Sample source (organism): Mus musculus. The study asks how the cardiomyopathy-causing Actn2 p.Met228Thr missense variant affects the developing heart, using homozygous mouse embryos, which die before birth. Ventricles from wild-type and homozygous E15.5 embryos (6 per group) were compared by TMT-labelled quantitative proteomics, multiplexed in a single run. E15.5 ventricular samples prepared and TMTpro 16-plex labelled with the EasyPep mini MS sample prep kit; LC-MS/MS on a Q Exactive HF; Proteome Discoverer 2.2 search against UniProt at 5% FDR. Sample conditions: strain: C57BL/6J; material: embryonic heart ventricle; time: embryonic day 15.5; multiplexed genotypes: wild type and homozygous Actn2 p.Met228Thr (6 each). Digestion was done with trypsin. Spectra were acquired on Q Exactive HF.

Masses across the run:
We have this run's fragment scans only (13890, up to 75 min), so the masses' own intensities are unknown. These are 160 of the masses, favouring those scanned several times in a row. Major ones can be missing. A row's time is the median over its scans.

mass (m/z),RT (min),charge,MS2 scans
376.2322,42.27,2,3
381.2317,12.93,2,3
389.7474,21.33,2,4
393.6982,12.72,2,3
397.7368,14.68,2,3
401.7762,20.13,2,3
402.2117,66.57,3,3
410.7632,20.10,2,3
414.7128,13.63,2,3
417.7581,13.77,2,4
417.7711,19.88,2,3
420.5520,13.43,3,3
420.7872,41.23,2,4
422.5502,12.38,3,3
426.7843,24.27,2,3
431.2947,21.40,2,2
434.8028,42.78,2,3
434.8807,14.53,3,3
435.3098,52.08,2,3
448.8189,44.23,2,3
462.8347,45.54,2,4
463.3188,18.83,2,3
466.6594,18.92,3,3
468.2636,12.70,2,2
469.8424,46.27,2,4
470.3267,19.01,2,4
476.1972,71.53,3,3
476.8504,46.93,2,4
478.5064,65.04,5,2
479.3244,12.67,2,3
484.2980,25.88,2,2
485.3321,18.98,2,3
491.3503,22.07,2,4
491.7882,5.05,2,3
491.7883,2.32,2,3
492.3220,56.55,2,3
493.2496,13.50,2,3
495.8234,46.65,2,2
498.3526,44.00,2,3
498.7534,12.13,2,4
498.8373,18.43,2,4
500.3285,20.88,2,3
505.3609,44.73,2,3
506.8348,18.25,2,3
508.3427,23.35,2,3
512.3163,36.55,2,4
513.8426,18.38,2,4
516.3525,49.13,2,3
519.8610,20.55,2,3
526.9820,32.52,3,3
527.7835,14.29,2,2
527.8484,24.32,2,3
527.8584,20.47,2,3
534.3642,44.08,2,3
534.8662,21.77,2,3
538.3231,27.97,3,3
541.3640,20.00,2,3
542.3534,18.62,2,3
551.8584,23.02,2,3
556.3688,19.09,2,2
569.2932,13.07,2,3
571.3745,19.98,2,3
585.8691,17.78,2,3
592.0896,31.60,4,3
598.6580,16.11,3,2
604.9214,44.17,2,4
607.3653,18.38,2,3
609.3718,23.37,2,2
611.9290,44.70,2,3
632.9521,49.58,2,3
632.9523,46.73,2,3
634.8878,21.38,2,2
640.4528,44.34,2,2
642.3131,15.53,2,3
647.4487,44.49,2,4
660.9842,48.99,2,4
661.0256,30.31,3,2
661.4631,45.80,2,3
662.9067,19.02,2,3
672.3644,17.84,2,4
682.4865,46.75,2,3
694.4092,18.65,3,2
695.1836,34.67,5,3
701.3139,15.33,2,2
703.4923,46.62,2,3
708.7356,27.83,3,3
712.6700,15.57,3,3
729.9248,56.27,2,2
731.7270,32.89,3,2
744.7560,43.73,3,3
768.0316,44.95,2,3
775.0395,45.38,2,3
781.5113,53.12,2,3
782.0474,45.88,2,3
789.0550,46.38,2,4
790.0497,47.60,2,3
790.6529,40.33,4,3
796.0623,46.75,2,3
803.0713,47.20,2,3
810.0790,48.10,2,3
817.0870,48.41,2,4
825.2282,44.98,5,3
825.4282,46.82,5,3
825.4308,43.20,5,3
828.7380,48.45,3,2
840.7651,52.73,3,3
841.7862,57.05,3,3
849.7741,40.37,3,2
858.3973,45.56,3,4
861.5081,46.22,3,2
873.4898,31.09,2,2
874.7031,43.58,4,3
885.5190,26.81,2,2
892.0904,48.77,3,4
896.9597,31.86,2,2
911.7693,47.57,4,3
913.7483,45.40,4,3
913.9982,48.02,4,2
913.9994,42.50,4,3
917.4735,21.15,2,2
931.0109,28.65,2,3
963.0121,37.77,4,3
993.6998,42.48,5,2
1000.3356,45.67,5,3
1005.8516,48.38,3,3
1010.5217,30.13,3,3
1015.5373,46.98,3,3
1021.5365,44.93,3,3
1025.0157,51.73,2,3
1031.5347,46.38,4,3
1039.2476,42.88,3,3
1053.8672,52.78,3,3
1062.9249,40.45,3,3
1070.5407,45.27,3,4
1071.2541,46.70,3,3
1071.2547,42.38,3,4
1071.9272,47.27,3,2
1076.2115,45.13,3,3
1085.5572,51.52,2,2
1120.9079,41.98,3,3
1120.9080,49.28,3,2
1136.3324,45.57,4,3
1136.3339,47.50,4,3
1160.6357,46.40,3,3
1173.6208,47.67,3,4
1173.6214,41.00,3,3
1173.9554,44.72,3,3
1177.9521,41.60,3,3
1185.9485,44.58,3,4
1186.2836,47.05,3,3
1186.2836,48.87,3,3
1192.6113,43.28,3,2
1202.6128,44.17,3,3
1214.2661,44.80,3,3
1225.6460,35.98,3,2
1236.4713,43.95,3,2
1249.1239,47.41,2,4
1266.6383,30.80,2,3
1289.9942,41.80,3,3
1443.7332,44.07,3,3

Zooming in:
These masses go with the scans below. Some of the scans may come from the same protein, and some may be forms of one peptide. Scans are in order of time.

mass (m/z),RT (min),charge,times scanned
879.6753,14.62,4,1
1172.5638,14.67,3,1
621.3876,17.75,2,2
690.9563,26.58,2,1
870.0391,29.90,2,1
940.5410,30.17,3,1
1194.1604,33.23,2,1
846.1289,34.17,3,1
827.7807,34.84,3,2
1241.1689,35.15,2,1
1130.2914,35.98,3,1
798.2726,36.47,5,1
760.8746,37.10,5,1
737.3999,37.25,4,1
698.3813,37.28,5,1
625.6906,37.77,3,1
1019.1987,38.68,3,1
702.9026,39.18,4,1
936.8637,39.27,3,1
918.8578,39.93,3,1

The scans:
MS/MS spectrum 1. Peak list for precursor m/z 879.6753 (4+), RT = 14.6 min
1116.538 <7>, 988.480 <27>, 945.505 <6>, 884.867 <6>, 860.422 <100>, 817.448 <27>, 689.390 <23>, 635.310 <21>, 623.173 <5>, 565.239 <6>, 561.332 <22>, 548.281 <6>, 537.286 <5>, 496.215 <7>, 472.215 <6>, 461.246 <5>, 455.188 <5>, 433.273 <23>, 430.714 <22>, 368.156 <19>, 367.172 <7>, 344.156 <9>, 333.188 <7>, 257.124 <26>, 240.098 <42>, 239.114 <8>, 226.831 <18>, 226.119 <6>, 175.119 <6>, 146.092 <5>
Ions assigned:
mz,ion
860.422,y8
988.480,y9
817.448,b4
257.124,int QQ
689.390,b3
433.273,b1
430.714,y8(2+)
561.332,b2
635.310,y6
344.156,int QQS
333.188,y3
1116.538,y10
226.119,int QP
472.215,int QQQS
175.119,y1
945.505,b5
548.281,y5
461.246,y4
Shortlist:
1. (+304.21)-QQQQQQQQQQSQQQSQQQQPQSSQGTR (prob. 99%)
Source protein: Protein kinase C binding protein 1 (Zmynd8, Q80Y82)

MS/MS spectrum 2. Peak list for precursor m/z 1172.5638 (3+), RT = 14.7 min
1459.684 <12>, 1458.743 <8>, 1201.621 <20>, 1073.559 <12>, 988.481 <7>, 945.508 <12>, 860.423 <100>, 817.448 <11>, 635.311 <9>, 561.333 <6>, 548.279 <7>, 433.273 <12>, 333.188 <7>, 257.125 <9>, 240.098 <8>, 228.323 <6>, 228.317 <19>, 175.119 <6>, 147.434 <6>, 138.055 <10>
Same neutral mass as scan 1, in a different charge state and at about the same time. The peaks in common include scan 1's b4, b5, y1, y3, y5, y6, y8 and y9.
Ions assigned:
mz,ion
860.423,y8
1201.621,b7
433.273,b1
945.508,b5
1459.684,y13
1073.559,b6
817.448,b4
635.311,y6
257.125,int QQ
988.481,y9
548.279,y5
333.188,y3
561.333,b2
175.119,y1
Shortlist:
1. (+304.21)-QQQQQQQQQQSQQQSQQQQPQSSQGTR (prob. 99%)
Source protein: Protein kinase C binding protein 1 (Zmynd8, Q80Y82)

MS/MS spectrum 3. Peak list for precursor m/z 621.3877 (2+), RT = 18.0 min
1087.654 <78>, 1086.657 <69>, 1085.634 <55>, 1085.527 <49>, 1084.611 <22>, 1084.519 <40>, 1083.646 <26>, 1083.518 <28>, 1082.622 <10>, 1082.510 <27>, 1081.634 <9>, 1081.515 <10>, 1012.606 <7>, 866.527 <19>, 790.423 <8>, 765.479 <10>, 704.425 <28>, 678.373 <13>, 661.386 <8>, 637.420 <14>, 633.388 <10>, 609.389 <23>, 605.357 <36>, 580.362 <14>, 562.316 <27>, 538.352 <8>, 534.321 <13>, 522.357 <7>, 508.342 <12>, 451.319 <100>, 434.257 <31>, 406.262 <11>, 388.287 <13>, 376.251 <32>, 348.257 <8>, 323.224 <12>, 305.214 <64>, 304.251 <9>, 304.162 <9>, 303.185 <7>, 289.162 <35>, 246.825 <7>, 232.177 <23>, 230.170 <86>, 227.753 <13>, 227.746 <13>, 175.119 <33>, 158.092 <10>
Ions assigned:
mz,ion
451.319,y1
305.214,tag ion
605.357,b4
376.251,b1
704.425,b5
866.527,y6
637.420,y3
765.479,y5
348.257,a1
538.352,y2
Shortlist:
1. (+304.21)-ATAGVSK(+304.21) (prob. 95%)
Source protein: Oviduct-specific glycoprotein (Ovgp1, Q62010)

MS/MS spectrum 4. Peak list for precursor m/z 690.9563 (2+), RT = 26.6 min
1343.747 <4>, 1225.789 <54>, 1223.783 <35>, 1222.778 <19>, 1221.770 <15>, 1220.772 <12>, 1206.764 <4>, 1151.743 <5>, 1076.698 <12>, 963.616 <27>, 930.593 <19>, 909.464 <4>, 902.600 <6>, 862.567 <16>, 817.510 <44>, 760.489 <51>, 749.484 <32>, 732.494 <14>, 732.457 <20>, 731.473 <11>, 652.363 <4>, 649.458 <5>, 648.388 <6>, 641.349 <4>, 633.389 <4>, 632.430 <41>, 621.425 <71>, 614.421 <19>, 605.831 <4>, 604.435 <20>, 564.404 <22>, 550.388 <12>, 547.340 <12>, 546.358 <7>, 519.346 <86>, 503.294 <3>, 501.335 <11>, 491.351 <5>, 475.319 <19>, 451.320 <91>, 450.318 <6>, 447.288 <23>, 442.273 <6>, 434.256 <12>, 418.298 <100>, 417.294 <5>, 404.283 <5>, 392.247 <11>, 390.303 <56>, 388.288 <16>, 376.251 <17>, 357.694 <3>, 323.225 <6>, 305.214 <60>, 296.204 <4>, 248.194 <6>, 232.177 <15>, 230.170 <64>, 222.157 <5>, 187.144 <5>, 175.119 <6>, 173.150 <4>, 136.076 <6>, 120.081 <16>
Ions assigned:
mz,ion
418.298,b1
451.320,y1
519.346,b2
621.425,y3
305.214,tag ion
390.303,a1
760.489,b4
817.510,b5
632.430,b3
749.484,y4
963.616,y6
564.404,y2
732.457,y4-NH3
604.435,a3
614.421,b3-H2O
930.593,b6
862.567,y5
732.494,a4
501.335,b2-H2O
731.473,y4-H2O
902.600,a6
491.351,a2
Shortlist:
1. (+304.21)-LTIQGLK(+304.21) (prob. 99%)
Source protein: Aconitate hydratase, mitochondrial (Aco2, Q99KI0)

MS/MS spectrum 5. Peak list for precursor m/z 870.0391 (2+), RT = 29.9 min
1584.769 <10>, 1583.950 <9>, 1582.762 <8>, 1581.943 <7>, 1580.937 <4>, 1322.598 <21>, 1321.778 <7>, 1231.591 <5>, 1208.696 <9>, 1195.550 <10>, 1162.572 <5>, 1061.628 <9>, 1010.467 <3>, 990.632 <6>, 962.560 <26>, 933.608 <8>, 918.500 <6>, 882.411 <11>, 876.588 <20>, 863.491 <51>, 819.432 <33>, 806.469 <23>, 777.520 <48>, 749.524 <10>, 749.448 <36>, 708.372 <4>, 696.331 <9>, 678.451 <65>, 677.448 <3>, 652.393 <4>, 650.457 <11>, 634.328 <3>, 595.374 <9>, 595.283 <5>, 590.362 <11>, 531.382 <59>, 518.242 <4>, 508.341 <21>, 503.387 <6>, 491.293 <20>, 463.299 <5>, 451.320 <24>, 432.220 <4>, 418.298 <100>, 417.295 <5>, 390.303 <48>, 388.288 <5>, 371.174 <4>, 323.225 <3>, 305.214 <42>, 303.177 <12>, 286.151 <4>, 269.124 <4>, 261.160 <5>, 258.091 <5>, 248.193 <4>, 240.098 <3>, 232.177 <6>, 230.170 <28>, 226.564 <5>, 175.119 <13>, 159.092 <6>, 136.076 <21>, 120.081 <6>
Ions assigned:
mz,ion
418.298,b1
678.451,b3
531.382,b2
863.491,y7
390.303,a1
777.520,b4
305.214,tag ion
749.448,y5
962.560,y8
451.320,y1
806.469,y6
508.341,y2
876.588,b5
650.457,a3
749.524,a4
1061.628,y9
595.374,y3
1208.696,y10
933.608,b6
1321.778,y11
120.081,imm F
990.632,b7
503.387,a2
261.160,int IF
269.124,int GGPG
652.393,y4
Shortlist:
1. (+304.21)-IIFVVGGPGSGK(+304.21) (prob. 99%)
Source protein: Adenylate kinase isoenzyme 1 (Ak1, Q9R0Y5)

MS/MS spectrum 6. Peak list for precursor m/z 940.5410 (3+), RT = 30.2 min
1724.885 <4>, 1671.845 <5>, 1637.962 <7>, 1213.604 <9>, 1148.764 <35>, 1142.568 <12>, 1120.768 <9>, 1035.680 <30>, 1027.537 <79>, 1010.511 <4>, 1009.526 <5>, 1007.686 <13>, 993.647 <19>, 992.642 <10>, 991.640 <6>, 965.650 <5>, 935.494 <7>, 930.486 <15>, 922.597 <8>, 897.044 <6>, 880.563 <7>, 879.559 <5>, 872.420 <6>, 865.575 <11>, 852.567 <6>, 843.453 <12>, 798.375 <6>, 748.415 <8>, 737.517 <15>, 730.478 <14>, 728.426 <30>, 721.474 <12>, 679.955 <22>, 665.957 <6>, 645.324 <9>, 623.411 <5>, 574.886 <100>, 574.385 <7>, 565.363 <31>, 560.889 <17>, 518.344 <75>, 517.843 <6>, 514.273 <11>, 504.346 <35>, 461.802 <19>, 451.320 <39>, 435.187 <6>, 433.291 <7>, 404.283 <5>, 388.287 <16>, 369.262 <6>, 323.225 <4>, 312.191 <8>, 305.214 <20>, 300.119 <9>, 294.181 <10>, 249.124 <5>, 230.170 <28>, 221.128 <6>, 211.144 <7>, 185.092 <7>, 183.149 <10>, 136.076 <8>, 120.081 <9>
Ions assigned:
mz,ion
574.886,b5(2+)
1027.537,y6
518.344,b4(2+)
451.320,y1
1148.764,b5
565.363,y2
728.426,y3
1035.680,b4
679.955,b7(2+)
305.214,tag ion
461.802,b3(2+)
930.486,y5
737.517,b1
730.478,b8(2+)
1007.686,a4
721.474,b8-H2O(2+)
843.453,y4
1142.568,y7
514.273,y6(2+)
865.575,b2
294.181,int PLT-H2O
183.149,int LP-CO
1120.768,a5
120.081,imm F
300.119,int DPS
1213.604,y8
645.324,int PLTFAD
922.597,b3
136.076,imm Y
312.191,int PLT
433.291,b2(2+)
185.092,int PS
211.144,int LP
897.044,b11(2+)
435.187,int TFAD
221.128,int TF-CO
369.262,b1(2+)
1009.526,y6-H2O
623.411,b6(2+)
1671.845,y12
249.124,int TF
1010.511,y6-NH3
Shortlist:
1. (+304.21)-K(+304.21)QGLLPLTFADPSDYNK(+304.21) (prob. 99%)
Source protein: Aconitate hydratase, mitochondrial (Aco2, Q99KI0)

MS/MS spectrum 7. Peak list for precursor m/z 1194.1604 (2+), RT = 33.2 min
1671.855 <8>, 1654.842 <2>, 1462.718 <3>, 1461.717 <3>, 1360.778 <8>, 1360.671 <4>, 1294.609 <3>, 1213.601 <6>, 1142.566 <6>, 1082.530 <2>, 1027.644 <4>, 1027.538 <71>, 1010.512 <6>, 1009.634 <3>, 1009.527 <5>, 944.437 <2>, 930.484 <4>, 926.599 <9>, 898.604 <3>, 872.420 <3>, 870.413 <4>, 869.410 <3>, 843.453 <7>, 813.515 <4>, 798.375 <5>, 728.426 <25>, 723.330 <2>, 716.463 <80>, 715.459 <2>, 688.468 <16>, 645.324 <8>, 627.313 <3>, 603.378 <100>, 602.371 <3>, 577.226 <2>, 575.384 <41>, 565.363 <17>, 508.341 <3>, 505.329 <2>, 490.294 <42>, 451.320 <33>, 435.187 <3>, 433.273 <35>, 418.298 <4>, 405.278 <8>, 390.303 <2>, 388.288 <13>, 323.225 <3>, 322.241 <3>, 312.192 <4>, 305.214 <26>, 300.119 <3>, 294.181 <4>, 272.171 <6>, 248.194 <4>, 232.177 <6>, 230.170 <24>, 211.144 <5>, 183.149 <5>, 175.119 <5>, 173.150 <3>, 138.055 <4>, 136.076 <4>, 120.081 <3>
Compared with scan 6, the neutral mass is about 432.29 Da lighter. Shared peaks include scan 6's y2, y3, y4, y5, y6, y7, y8 and y12. Shifted by that mass: that scan's b2 to 433.273 (b1 here), b3 to 490.294 (b2 here), b4 to 603.378 (b3 here), b5 to 716.463 (b4 here).
Ions assigned:
mz,ion
603.378,b3
716.463,b4
1027.538,y6
490.294,b2
575.384,a3
433.273,b1
451.320,y1
305.214,tag ion
728.426,y3
565.363,y2
688.468,a4
926.599,b6
405.278,a1
1360.778,b10
645.324,int PLTFAD
1671.855,y12
843.453,y4
1010.512,y6-NH3
1142.566,y7
1213.601,y8
211.144,int LP
1009.527,y6-H2O
183.149,int LP-CO
312.192,int PLT
930.484,y5
294.181,int PLT-H2O
136.076,imm Y
1360.671,y9
1027.644,b7
813.515,b5
300.119,int DPS
435.187,int TFAD
898.604,a6
120.081,imm F
1462.718,y10+i
1461.717,y10
1009.634,b7-H2O
1654.842,y12-NH3
577.226,int PSDYN
Shortlist:
1. (+304.21)-QGLLPLTFADPSDYNK(+304.21) (prob. 99%)
Source protein: Aconitate hydratase, mitochondrial (Aco2, Q99KI0)

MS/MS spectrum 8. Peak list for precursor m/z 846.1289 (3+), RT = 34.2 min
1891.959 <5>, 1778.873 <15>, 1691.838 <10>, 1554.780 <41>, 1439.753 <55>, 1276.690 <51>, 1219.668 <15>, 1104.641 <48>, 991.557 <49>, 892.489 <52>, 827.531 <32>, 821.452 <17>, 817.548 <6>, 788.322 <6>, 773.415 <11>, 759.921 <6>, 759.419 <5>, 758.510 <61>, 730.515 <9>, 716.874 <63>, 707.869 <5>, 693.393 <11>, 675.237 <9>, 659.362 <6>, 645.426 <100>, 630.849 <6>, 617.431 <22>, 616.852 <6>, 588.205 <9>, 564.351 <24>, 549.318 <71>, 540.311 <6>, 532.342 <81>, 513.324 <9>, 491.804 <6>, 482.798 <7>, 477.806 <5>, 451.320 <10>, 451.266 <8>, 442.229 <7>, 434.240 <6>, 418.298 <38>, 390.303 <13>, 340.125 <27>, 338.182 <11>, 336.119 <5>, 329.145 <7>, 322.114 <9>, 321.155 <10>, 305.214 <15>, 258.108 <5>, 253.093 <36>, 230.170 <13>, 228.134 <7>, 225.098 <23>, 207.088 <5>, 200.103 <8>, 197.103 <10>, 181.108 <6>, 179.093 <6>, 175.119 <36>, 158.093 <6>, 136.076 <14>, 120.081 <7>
Ions assigned:
mz,ion
645.426,b3
532.342,b2
549.318,b7(2+)
716.874,b10(2+)
758.510,b4
1439.753,y12
892.489,y7
1276.690,y11
991.557,y8
1104.641,y9
1554.780,y13
418.298,b1
253.093,int HD
175.119,y1
827.531,b5-H2O
340.125,int SHD
564.351,y4
225.098,int SH
617.431,a3
821.452,y6
305.214,tag ion
1778.873,y15
1219.668,y10
136.076,imm Y
390.303,a1
338.182,y2
773.415,b11(2+)
693.393,y5
321.155,y2-NH3
197.103,int SH-CO
1691.838,y14
322.114,int SHD-H2O
730.515,a4
200.103,int AQ
451.266,y3
329.145,int AQE
228.134,int NL
442.229,int AQEL
482.798,b6-H2O(2+)
491.804,b6(2+)
540.311,b7-H2O(2+)
434.240,y3-NH3
630.849,b8(2+)
659.362,b9(2+)
158.093,y1-NH3
258.108,int QE
707.869,b10-H2O(2+)
336.119,int DYG
1891.959,y16
207.088,int SH-H2O
Shortlist:
1. (+304.21)-INLLSHDYGDIVAQELLYR (prob. 99%)
Source protein: Mesoderm-specific transcript protein (Mest, Q07646)

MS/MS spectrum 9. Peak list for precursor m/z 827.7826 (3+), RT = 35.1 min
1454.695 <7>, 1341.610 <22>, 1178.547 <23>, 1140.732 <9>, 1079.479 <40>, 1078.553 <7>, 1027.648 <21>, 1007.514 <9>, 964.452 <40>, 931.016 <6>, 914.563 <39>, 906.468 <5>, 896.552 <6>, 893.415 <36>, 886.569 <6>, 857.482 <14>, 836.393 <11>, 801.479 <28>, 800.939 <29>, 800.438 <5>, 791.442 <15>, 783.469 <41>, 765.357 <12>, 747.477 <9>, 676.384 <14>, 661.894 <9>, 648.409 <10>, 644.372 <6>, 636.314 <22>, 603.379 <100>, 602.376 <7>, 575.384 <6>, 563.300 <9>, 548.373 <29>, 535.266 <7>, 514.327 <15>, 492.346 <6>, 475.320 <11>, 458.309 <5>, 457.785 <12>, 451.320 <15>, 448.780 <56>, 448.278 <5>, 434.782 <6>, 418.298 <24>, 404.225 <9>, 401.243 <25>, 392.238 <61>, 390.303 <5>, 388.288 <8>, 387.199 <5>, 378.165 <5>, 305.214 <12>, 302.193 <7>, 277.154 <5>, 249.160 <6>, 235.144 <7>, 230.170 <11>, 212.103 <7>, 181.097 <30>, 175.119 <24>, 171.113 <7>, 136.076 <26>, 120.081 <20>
Ions assigned:
mz,ion
603.379,b3
783.469,b5-H2O
964.452,y9
1079.479,y10
914.563,b6
893.415,y8
801.479,b5
136.076,imm Y
418.298,b1
175.119,y1
1178.547,y11
1341.610,y12
636.314,y5
1027.648,b7
765.357,y6
305.214,tag ion
836.393,y7
475.320,b2
1140.732,b8
404.225,y3
535.266,y4
1454.695,y13
575.384,a3
886.569,a6
896.552,b6-H2O
249.160,int LY-CO
378.165,int YVD
390.303,a1
387.199,y3-NH3
277.154,int LY
Shortlist:
1. (+304.21)-IGQPTLLLYVDAGAETMTQR (prob. 99%)
Source protein: Adenylate kinase isoenzyme 1 (Ak1, Q9R0Y5)

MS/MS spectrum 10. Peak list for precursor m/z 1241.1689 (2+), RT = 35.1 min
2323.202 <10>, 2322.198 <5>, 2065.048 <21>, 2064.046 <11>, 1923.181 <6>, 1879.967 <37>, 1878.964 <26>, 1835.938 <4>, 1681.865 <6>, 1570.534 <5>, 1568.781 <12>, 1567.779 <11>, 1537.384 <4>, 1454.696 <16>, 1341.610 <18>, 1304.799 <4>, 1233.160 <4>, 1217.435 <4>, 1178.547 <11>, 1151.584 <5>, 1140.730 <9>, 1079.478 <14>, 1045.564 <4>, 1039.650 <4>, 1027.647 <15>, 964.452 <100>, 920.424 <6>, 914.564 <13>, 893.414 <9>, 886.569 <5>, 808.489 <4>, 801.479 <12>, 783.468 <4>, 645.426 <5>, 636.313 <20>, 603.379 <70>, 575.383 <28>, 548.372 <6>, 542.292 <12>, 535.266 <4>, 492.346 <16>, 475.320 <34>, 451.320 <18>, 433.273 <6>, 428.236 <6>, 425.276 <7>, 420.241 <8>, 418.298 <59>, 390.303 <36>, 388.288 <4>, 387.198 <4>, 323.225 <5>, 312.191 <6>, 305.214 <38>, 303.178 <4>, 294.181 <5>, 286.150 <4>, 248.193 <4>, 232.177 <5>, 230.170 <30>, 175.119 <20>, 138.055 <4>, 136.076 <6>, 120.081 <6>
The same neutral mass as scan 9, at another charge and at about the same time. Shared peaks include scan 9's y4, y5, y8, y9, y10, y11, y12 and y13.
Ions assigned:
mz,ion
964.452,y9
603.379,b3
418.298,b1
305.214,tag ion
1879.967,y17+i
390.303,a1
475.320,b2
575.383,a3
1878.964,y17
2065.048,y19+i
636.313,y5
175.119,y1
1341.610,y12
1454.696,y13
1027.647,b7
1079.478,y10
914.564,b6
1568.781,y14+i
801.479,b5
2064.046,y19
1567.779,y14
1178.547,y11
893.414,y8
1140.730,b8
425.276,int PTLL
136.076,imm Y
312.191,int PTL
886.569,a6
294.181,int PTL-H2O
535.266,y4
783.468,b5-H2O
286.150,y2-NH3
303.178,y2
387.198,y3-NH3
Shortlist:
1. (+304.21)-IGQPTLLLYVDAGAETMTQR (prob. 99%)
Source protein: Adenylate kinase isoenzyme 1 (Ak1, Q9R0Y5)

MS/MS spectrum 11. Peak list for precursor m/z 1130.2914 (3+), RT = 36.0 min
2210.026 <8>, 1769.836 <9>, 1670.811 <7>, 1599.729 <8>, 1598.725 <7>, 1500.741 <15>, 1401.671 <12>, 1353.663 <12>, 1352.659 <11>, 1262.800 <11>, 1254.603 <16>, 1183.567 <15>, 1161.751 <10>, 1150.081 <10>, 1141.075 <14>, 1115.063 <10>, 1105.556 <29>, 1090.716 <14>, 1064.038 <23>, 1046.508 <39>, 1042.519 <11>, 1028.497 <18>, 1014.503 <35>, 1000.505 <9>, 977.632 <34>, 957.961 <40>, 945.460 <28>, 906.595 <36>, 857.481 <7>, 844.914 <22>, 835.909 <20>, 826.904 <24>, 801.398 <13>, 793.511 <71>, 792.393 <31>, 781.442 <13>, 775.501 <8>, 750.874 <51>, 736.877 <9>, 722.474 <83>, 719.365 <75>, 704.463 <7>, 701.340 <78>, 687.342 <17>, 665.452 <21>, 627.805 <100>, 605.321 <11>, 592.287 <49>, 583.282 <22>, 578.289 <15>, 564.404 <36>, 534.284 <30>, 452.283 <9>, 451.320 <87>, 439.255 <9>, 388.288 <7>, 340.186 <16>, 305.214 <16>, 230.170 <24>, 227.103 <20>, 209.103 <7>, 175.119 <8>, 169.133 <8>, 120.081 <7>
Ions assigned:
mz,ion
627.805,b9(2+)
451.320,y1
722.474,y4
701.340,b10(2+)
719.365,b4
793.511,y5
750.874,b11(2+)
592.287,b8(2+)
957.961,b15(2+)
1046.508,b7
906.595,y6
564.404,y2
1014.503,b16(2+)
977.632,y7
792.393,b12-H2O(2+)
534.284,b2
1105.556,b18-H2O(2+)
945.460,b6
1064.038,b17(2+)
844.914,b13(2+)
583.282,b8-H2O(2+)
665.452,y3
835.909,b13-H2O(2+)
227.103,int PE
1028.497,b7-H2O
305.214,tag ion
340.186,int PEI
1254.603,b9
1183.567,b8
1500.741,b11
1090.716,y8
1141.075,b19-H2O(2+)
801.398,b12(2+)
1401.671,b10
1262.800,y10
605.321,b3
1150.081,b19(2+)
1161.751,y9
439.255,int PEIV
775.501,y5-H2O
704.463,y4-H2O
209.103,int HA
1670.811,b13-H2O
120.081,imm F
Shortlist:
1. (+304.21)-NDANPETHAFVTSPEIVTALAIAGTLK(+304.21) (prob. 99%)
Source protein: Aconitate hydratase, mitochondrial (Aco2, Q99KI0)
Probably co-isolated: (+304.21)-FTLDC(+57.02)THPVEDGIMDAANFEQFLQER [z=3] - y1 175.119, b4 781.442, b6 1042.519, y11 1352.659, y13 1598.725

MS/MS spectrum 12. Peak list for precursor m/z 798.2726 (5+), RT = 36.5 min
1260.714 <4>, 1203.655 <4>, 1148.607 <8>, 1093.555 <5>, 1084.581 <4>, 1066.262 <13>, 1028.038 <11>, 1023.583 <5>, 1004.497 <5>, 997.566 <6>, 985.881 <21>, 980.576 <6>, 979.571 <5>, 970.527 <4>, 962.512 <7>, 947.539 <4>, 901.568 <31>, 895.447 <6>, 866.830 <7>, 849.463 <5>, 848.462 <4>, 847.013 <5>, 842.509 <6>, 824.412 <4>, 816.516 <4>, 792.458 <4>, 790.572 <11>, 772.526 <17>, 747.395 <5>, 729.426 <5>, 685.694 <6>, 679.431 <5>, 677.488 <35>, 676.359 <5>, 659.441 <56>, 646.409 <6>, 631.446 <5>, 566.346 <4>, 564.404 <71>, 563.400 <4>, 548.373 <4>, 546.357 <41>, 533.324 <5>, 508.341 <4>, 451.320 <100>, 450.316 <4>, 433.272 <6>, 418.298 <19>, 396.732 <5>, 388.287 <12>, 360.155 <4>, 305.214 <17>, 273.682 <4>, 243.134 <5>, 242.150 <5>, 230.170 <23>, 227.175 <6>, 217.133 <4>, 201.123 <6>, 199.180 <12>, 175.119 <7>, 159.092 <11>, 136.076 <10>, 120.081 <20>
Ions assigned:
mz,ion
451.320,y1
564.404,y2
659.441,b3
546.357,b2
677.488,y3
901.568,b5
985.881,b17(3+)
120.081,imm F
418.298,b1
772.526,b4
305.214,tag ion
1066.262,b19(3+)
199.180,int LL-CO
159.092,imm W
790.572,y4
866.830,b14(3+)
997.566,b11(2+)
227.175,int LL
242.150,int QL
847.013,b9(2+)
631.446,a3
243.134,int LE
1023.583,b18(3+)
360.155,int PFD
1260.714,b8
792.458,int PFDK(+304.21)
947.539,b16(3+)
Shortlist:
1. (+304.21)-LQLLEPFDK(+304.21)WDGK(+304.21)DLEDLQILIK(+304.21) via the M+1 peak (prob. 98%)
Source protein: Aconitate hydratase, mitochondrial (Aco2, Q99KI0)

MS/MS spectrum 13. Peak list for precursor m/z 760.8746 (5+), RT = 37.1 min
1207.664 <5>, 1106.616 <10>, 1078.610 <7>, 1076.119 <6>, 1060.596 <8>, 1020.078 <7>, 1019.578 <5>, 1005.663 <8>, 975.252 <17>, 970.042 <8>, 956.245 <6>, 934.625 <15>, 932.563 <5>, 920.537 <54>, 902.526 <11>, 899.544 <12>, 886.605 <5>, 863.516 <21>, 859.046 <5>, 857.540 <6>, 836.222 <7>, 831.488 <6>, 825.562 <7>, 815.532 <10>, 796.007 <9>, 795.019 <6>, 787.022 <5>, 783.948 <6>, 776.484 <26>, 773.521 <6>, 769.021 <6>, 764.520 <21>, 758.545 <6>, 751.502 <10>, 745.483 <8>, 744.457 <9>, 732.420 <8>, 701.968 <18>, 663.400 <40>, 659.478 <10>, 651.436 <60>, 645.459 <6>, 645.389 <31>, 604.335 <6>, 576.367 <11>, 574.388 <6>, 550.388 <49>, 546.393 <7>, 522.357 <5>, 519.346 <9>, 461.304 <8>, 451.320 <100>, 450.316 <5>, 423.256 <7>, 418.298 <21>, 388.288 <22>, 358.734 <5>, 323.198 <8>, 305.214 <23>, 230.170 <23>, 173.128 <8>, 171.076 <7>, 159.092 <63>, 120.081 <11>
Ions assigned:
mz,ion
451.320,y1
159.092,imm W
651.436,y3
920.537,b7
550.388,y2
663.400,b4
645.389,b4-H2O
776.484,b5
305.214,tag ion
863.516,b6
418.298,b1
764.520,y4
975.252,b20(3+)
934.625,y6
899.544,b17(3+)
576.367,b3
902.526,b7-H2O
1106.616,b8
659.478,int ILK(+304.21)
519.346,b2
744.457,int PK(+304.21)DV
970.042,b13(2+)
732.420,int SPK(+304.21)D
1005.663,y7
1020.078,b14(2+)+i
546.393,int LK(+304.21)
825.562,y10(2+)
836.222,y15(3+)
956.245,b19(3+)
1076.119,b15(2+)
758.545,int VILK(+304.21)
769.021,y9(2+)
857.540,int PK(+304.21)DVI
645.459,int LK(+304.21)V
932.563,b18(3+)
1207.664,b9
1019.578,b14(2+)
Shortlist:
1. (+304.21)-LTGSLSGWTSPK(+304.21)DVILK(+304.21)VAGILTVK(+304.21) (prob. 99%)
Source protein: Aconitate hydratase, mitochondrial (Aco2, Q99KI0)

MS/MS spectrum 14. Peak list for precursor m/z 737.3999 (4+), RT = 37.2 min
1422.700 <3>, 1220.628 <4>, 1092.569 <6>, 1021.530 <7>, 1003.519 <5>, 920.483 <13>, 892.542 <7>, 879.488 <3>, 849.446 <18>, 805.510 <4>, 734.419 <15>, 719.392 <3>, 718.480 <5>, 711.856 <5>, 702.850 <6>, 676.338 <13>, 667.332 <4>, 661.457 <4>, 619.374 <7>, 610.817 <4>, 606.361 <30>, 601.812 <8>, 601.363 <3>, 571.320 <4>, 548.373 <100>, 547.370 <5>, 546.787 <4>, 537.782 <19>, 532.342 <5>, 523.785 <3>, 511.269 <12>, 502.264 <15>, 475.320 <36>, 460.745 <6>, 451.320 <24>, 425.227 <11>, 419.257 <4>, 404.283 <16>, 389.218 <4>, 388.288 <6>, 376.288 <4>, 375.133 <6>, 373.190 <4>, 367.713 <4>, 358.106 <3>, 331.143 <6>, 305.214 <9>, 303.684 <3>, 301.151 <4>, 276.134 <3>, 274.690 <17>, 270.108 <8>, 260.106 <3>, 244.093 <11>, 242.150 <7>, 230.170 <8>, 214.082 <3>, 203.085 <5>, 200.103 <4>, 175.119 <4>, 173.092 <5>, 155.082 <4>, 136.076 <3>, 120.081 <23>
Ions assigned:
mz,ion
548.373,y2
475.320,b2
606.361,b3
451.320,y1
120.081,imm F
849.446,b5
274.690,y2(2+)
404.283,b1
734.419,b4
920.483,b6
244.093,int QD
305.214,tag ion
892.542,y6
242.150,int LQ
1021.530,b7
1092.569,b8
331.143,int AMQ
375.133,int MQD
203.085,int AM
1003.519,b7-H2O
173.092,int AT
718.480,y4
389.218,int LQF
301.151,int TAQ
373.190,int MLQ
661.457,y3
155.082,int AT-H2O
1220.628,b9
200.103,int AQ
805.510,y5
376.288,a1
260.106,int MQ
276.134,int QF
1422.700,b11
Shortlist:
1. (+304.21)-VAMQDATAQMAMLQFISSGLPK(+304.21) (prob. 99%)
Source protein: Aconitate hydratase, mitochondrial (Aco2, Q99KI0)

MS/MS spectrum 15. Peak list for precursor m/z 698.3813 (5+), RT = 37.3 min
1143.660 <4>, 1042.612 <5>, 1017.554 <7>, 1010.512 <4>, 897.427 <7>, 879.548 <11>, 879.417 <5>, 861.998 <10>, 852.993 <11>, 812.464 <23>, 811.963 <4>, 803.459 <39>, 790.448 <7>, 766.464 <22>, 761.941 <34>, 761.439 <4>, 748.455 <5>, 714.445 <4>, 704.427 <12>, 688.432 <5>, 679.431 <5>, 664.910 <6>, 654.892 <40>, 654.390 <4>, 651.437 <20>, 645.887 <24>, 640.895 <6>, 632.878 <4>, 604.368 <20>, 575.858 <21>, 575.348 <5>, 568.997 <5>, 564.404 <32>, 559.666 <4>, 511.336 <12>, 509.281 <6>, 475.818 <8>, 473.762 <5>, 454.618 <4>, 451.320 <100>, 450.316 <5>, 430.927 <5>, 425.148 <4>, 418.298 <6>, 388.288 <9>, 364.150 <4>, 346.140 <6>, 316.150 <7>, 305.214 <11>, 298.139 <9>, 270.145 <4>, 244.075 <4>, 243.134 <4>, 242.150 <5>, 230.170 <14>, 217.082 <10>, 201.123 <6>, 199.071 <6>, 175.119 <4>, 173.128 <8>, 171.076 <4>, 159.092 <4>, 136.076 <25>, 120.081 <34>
Ions assigned:
mz,ion
451.320,y1
654.892,b7(2+)
803.459,b10-H2O(2+)
120.081,imm F
761.941,b9(2+)
564.404,y2
136.076,imm Y
645.887,b7-H2O(2+)
812.464,b10(2+)
766.464,y4
575.858,b5(2+)
651.437,y3
604.368,b6(2+)
704.427,b8(2+)
511.336,b4(2+)
879.548,y5
852.993,b11-H2O(2+)
305.214,tag ion
217.082,int DT
861.998,b11(2+)
298.139,int TVD-H2O
475.818,b3(2+)
173.128,int TV-CO
316.150,int TVD
346.140,int FSE-H2O
199.071,int DT-H2O
201.123,int TV
748.455,y4-H2O
1042.612,y6
425.148,int C(+57.02)TY
1143.660,y7
364.150,int FSE
Shortlist:
1. (+304.21)-K(+304.21)VNAEGTVDTVFSEVC(+57.02)TYLDSLK(+304.21) (prob. 99%)
Source protein: Adenylate kinase isoenzyme 1 (Ak1, Q9R0Y5)

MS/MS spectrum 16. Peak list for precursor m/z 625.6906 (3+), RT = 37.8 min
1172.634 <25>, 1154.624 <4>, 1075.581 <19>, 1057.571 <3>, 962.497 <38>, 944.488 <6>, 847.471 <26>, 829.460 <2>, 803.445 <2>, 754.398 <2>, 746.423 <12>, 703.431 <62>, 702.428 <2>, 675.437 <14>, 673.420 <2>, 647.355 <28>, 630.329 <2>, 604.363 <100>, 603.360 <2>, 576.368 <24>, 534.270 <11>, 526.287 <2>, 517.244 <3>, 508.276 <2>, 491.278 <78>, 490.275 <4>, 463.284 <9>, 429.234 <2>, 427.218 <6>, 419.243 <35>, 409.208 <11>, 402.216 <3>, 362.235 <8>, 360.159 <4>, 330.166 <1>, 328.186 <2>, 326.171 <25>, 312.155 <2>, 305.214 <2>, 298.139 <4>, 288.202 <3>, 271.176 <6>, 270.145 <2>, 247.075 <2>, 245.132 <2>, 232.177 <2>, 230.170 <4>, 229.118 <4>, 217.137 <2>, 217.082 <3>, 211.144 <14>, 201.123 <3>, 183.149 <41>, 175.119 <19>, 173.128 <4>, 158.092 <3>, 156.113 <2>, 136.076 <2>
Ions assigned:
mz,ion
604.363,b3
491.278,b2
703.431,b4
183.149,int PL-CO
962.497,y8
419.243,y3
647.355,y5
847.471,y7
1172.634,y10
326.171,int PLD
576.368,a3
175.119,y1
1075.581,y9
675.437,a4
211.144,int PL
746.423,y6
534.270,y4
463.284,a2
362.235,b1
427.218,int PLDT
944.488,y8-H2O
271.176,y2-NH3
1154.624,y10-H2O
360.159,int LDM
229.118,int LD
173.128,int TV-CO
158.092,y1-NH3
288.202,y2
201.123,int TV
1057.571,y9-H2O
402.216,y3-NH3
217.082,int DT
517.244,y4-NH3
630.329,y5-NH3
312.155,int LDT-H2O
429.234,int LDTV
526.287,int PLDTV
328.186,int VLD
245.132,int ML
247.075,int DM
305.214,tag ion
829.460,y7-H2O
217.137,int ML-CO
330.166,int LDT
Shortlist:
1. (+304.21)-GELVPLDTVLDMLR (prob. 99%)
Source protein: Adenylate kinase isoenzyme 1 (Ak1, Q9R0Y5)

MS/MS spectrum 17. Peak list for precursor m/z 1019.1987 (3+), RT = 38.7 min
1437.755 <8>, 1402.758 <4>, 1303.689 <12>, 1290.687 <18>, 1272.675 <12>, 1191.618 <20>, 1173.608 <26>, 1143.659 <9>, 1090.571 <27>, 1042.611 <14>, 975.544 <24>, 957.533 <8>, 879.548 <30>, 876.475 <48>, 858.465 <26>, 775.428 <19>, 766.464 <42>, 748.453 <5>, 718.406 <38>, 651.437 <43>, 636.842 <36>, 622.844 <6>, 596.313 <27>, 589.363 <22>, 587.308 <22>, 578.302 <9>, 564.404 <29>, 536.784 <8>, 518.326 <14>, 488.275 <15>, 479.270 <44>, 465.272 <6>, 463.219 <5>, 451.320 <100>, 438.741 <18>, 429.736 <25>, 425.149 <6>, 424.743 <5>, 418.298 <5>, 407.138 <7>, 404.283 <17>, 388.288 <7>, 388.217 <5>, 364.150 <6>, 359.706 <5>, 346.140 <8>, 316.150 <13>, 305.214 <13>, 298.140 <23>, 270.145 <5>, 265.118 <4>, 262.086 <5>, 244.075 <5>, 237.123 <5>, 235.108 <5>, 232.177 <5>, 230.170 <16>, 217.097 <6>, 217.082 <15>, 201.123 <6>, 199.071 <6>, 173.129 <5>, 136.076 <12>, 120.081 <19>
Relative to scan 15, the neutral mass is about 432.30 Da lighter. The peaks in common include scan 15's y1, y2, y3, y4, y5, y6 and y7.
Ions assigned:
mz,ion
451.320,y1
876.475,b6
651.437,y3
766.464,y4
718.406,b4
879.548,y5
564.404,y2
1090.571,b8
1173.608,b9-H2O
858.465,b6-H2O
975.544,b7
298.140,int TVD-H2O
589.363,b3
1191.618,b9
775.428,b5
120.081,imm F
1290.687,b10
404.283,b1
217.082,int DT
1042.611,y6
518.326,b2
305.214,tag ion
316.150,int TVD
136.076,imm Y
1272.675,b10-H2O
1303.689,y8
1143.659,y7
346.140,int FSE-H2O
1437.755,b11
957.533,b7-H2O
407.138,int C(+57.02)TY-H2O
201.123,int TV
364.150,int FSE
425.149,int C(+57.02)TY
199.071,int DT-H2O
217.097,int FS-H2O
244.075,int C(+57.02)T-H2O
173.129,int TV-CO
463.219,int DTVF
237.123,int TY-CO
262.086,int C(+57.02)T
235.108,int FS
748.453,y4-H2O
265.118,int TY
1402.758,y9
Shortlist:
1. (+304.21)-VNAEGTVDTVFSEVC(+57.02)TYLDSLK(+304.21) (prob. 99%)
Source protein: Adenylate kinase isoenzyme 1 (Ak1, Q9R0Y5)

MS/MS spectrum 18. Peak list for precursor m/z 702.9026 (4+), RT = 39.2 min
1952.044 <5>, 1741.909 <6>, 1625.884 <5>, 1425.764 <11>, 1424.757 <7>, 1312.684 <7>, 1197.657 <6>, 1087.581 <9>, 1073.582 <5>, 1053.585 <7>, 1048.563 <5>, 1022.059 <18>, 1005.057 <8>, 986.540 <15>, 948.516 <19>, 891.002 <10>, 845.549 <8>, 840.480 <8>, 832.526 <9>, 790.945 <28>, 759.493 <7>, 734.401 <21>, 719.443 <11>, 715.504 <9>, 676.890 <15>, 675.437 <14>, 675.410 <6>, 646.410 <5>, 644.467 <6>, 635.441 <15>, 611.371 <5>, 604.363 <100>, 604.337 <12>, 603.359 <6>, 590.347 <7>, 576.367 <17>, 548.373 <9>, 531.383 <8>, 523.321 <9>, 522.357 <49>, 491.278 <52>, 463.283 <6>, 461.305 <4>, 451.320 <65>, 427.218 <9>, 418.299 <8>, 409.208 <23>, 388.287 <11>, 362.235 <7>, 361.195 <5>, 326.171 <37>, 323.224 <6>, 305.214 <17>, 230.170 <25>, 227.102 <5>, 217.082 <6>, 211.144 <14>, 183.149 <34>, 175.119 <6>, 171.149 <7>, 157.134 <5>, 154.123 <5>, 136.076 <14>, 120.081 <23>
Against scan 16, this peptide measures about 933.53 Da heavier. Recurring here: that scan's b1, b2 and b3.
Ions assigned:
mz,ion
604.363,b3
451.320,y1
491.278,b2
522.357,y2
326.171,int PLD
183.149,int PL-CO
790.945,y11(2+)
734.401,y10(2+)
948.516,y14(2+)
1022.059,b16(2+)
305.214,tag ion
576.367,a3
986.540,b15(2+)
676.890,y9(2+)
635.441,y3
211.144,int PL
891.002,y13(2+)
1087.581,b17(2+)
427.218,int PLDT
840.480,y12(2+)
1005.057,y15(2+)
362.235,b1
1053.585,y16(2+)
217.082,int DT
463.283,a2
611.371,y8(2+)
Shortlist:
1. (+304.21)-GELVPLDTVLDMLRDAMLAK(+304.21) (prob. 99%)
Source protein: Adenylate kinase isoenzyme 1 (Ak1, Q9R0Y5)

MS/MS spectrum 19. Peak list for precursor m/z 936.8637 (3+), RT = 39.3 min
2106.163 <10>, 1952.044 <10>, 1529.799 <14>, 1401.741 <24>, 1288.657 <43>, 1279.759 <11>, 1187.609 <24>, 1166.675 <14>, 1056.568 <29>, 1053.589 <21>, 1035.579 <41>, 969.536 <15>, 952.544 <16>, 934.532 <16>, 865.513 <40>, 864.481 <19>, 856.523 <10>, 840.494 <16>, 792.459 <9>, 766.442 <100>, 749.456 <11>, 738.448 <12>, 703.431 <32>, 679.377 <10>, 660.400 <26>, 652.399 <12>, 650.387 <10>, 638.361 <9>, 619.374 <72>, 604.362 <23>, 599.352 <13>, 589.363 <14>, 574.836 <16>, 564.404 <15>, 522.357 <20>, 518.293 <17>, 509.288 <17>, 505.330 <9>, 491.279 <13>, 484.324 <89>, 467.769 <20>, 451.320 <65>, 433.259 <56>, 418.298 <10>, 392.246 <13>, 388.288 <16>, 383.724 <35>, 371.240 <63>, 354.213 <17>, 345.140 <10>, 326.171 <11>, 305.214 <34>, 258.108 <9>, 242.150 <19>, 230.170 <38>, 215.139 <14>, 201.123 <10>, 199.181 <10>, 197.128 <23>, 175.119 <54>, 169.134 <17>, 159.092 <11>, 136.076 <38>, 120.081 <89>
Same neutral mass as scan 18, in a different charge state and at about the same time. The peaks in common include scan 18's b2, b3, y1, y2 and y16(2+).
Ions assigned:
mz,ion
451.320,y1
305.214,tag ion
703.431,b4
604.362,b3
1053.589,y16(2+)
467.769,y6-H2O(2+)
522.357,y2
934.532,y6-H2O
952.544,y6
491.279,b2
749.456,y4-NH3
2106.163,y16
505.330,y2-NH3
Shortlist:
1. (+304.21)-GELVPLDTVLDMLRDAMLAK(+304.21) (prob. 90%)
Source protein: Adenylate kinase isoenzyme 1 (Ak1, Q9R0Y5)

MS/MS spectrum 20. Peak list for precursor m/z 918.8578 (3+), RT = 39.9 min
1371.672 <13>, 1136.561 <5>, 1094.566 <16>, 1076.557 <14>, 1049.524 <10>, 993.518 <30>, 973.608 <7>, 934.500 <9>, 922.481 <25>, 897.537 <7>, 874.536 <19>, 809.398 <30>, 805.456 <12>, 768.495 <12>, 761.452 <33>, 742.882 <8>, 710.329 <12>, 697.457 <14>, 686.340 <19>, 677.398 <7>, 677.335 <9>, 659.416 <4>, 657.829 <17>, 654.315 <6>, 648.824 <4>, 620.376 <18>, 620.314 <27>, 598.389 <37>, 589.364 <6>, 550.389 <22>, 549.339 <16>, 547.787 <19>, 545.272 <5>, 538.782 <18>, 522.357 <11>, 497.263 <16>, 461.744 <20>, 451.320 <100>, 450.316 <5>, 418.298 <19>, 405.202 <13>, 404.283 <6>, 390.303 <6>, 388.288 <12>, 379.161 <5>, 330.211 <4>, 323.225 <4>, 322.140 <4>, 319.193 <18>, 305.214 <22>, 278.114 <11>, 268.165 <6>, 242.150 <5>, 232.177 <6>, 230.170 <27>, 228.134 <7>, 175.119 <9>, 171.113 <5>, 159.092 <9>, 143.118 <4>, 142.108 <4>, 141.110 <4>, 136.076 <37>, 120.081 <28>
Ions assigned:
mz,ion
451.320,y1
598.389,y2
136.076,imm Y
761.452,y3
993.518,b6
809.398,b4
120.081,imm F
922.481,b5
305.214,tag ion
874.536,y4
1094.566,b7
1076.557,b7-H2O
1371.672,b10
710.329,b3
278.114,int YGG
228.134,int GGI
973.608,y5
379.161,int TYGG
171.113,int GI
242.150,int GIA
322.140,int TYG
143.118,int GI-CO
Shortlist:
1. (+304.21)-MNC(+57.02)VLATYGGIALLVLYFK(+304.21) (prob. 99%)
Source protein: ATP synthase F(0) complex subunit k, mitochondrial (Atp5mk, Q78IK2)
Probably co-isolated: (+304.21)-LMAGQEDSNGC(+57.02)INYEAFVK(+304.21) [z=3] - b2 549.339, y2 550.389, b3 620.376, b4 677.398, y3 697.457, y4 768.495, b5 805.456, y5 897.537, b6 934.500, b7 1049.524, b8 1136.561

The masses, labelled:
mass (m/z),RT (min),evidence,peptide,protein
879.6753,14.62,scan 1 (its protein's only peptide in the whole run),(+304.21)-QQQQQQQQQQSQQQSQQQQPQSSQGTR,Zmynd8 (rests on one peptide)
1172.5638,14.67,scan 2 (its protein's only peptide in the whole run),(+304.21)-QQQQQQQQQQSQQQSQQQQPQSSQGTR,Zmynd8 (rests on one peptide)
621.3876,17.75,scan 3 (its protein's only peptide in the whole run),(+304.21)-ATAGVSK(+304.21),Ovgp1 (rests on one peptide)
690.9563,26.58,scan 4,(+304.21)-LTIQGLK(+304.21),Aco2
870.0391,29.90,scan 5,(+304.21)-IIFVVGGPGSGK(+304.21),Ak1
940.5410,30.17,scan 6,(+304.21)-K(+304.21)QGLLPLTFADPSDYNK(+304.21),Aco2
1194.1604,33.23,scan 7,(+304.21)-QGLLPLTFADPSDYNK(+304.21),Aco2
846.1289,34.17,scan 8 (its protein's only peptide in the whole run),(+304.21)-INLLSHDYGDIVAQELLYR,Mest (rests on one peptide)
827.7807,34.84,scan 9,(+304.21)-IGQPTLLLYVDAGAETMTQR,Ak1
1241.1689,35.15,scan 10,(+304.21)-IGQPTLLLYVDAGAETMTQR,Ak1
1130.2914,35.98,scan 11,(+304.21)-NDANPETHAFVTSPEIVTALAIAGTLK(+304.21),Aco2
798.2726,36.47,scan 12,(+304.21)-LQLLEPFDK(+304.21)WDGK(+304.21)DLEDLQILIK(+304.21) via the M+1 peak,Aco2
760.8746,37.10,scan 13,(+304.21)-LTGSLSGWTSPK(+304.21)DVILK(+304.21)VAGILTVK(+304.21),Aco2
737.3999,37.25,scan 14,(+304.21)-VAMQDATAQMAMLQFISSGLPK(+304.21),Aco2
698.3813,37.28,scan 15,(+304.21)-K(+304.21)VNAEGTVDTVFSEVC(+57.02)TYLDSLK(+304.21),Ak1
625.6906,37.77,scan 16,(+304.21)-GELVPLDTVLDMLR,Ak1
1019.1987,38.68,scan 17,(+304.21)-VNAEGTVDTVFSEVC(+57.02)TYLDSLK(+304.21),Ak1
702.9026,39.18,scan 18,(+304.21)-GELVPLDTVLDMLRDAMLAK(+304.21),Ak1
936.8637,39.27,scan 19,(+304.21)-GELVPLDTVLDMLRDAMLAK(+304.21),Ak1
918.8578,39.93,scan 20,(+304.21)-MNC(+57.02)VLATYGGIALLVLYFK(+304.21),Atp5mk

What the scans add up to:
- Scans 4, 6, 7, 11, 12, 13 and 14: 7 peptides of Aconitate hydratase, mitochondrial (Aco2, Q99KI0). These scans cover residues 96-117, 234-258, 480-506, 565-587, 701-717 and 724-730 of its 780 residues.
- Scans 5, 9, 10, 15, 16, 17, 18 and 19: 6 peptides of Adenylate kinase isoenzyme 1 (Ak1, Q9R0Y5). These scans cover residues 10-21, 64-83, 109-128 and 172-194 of its 194 residues.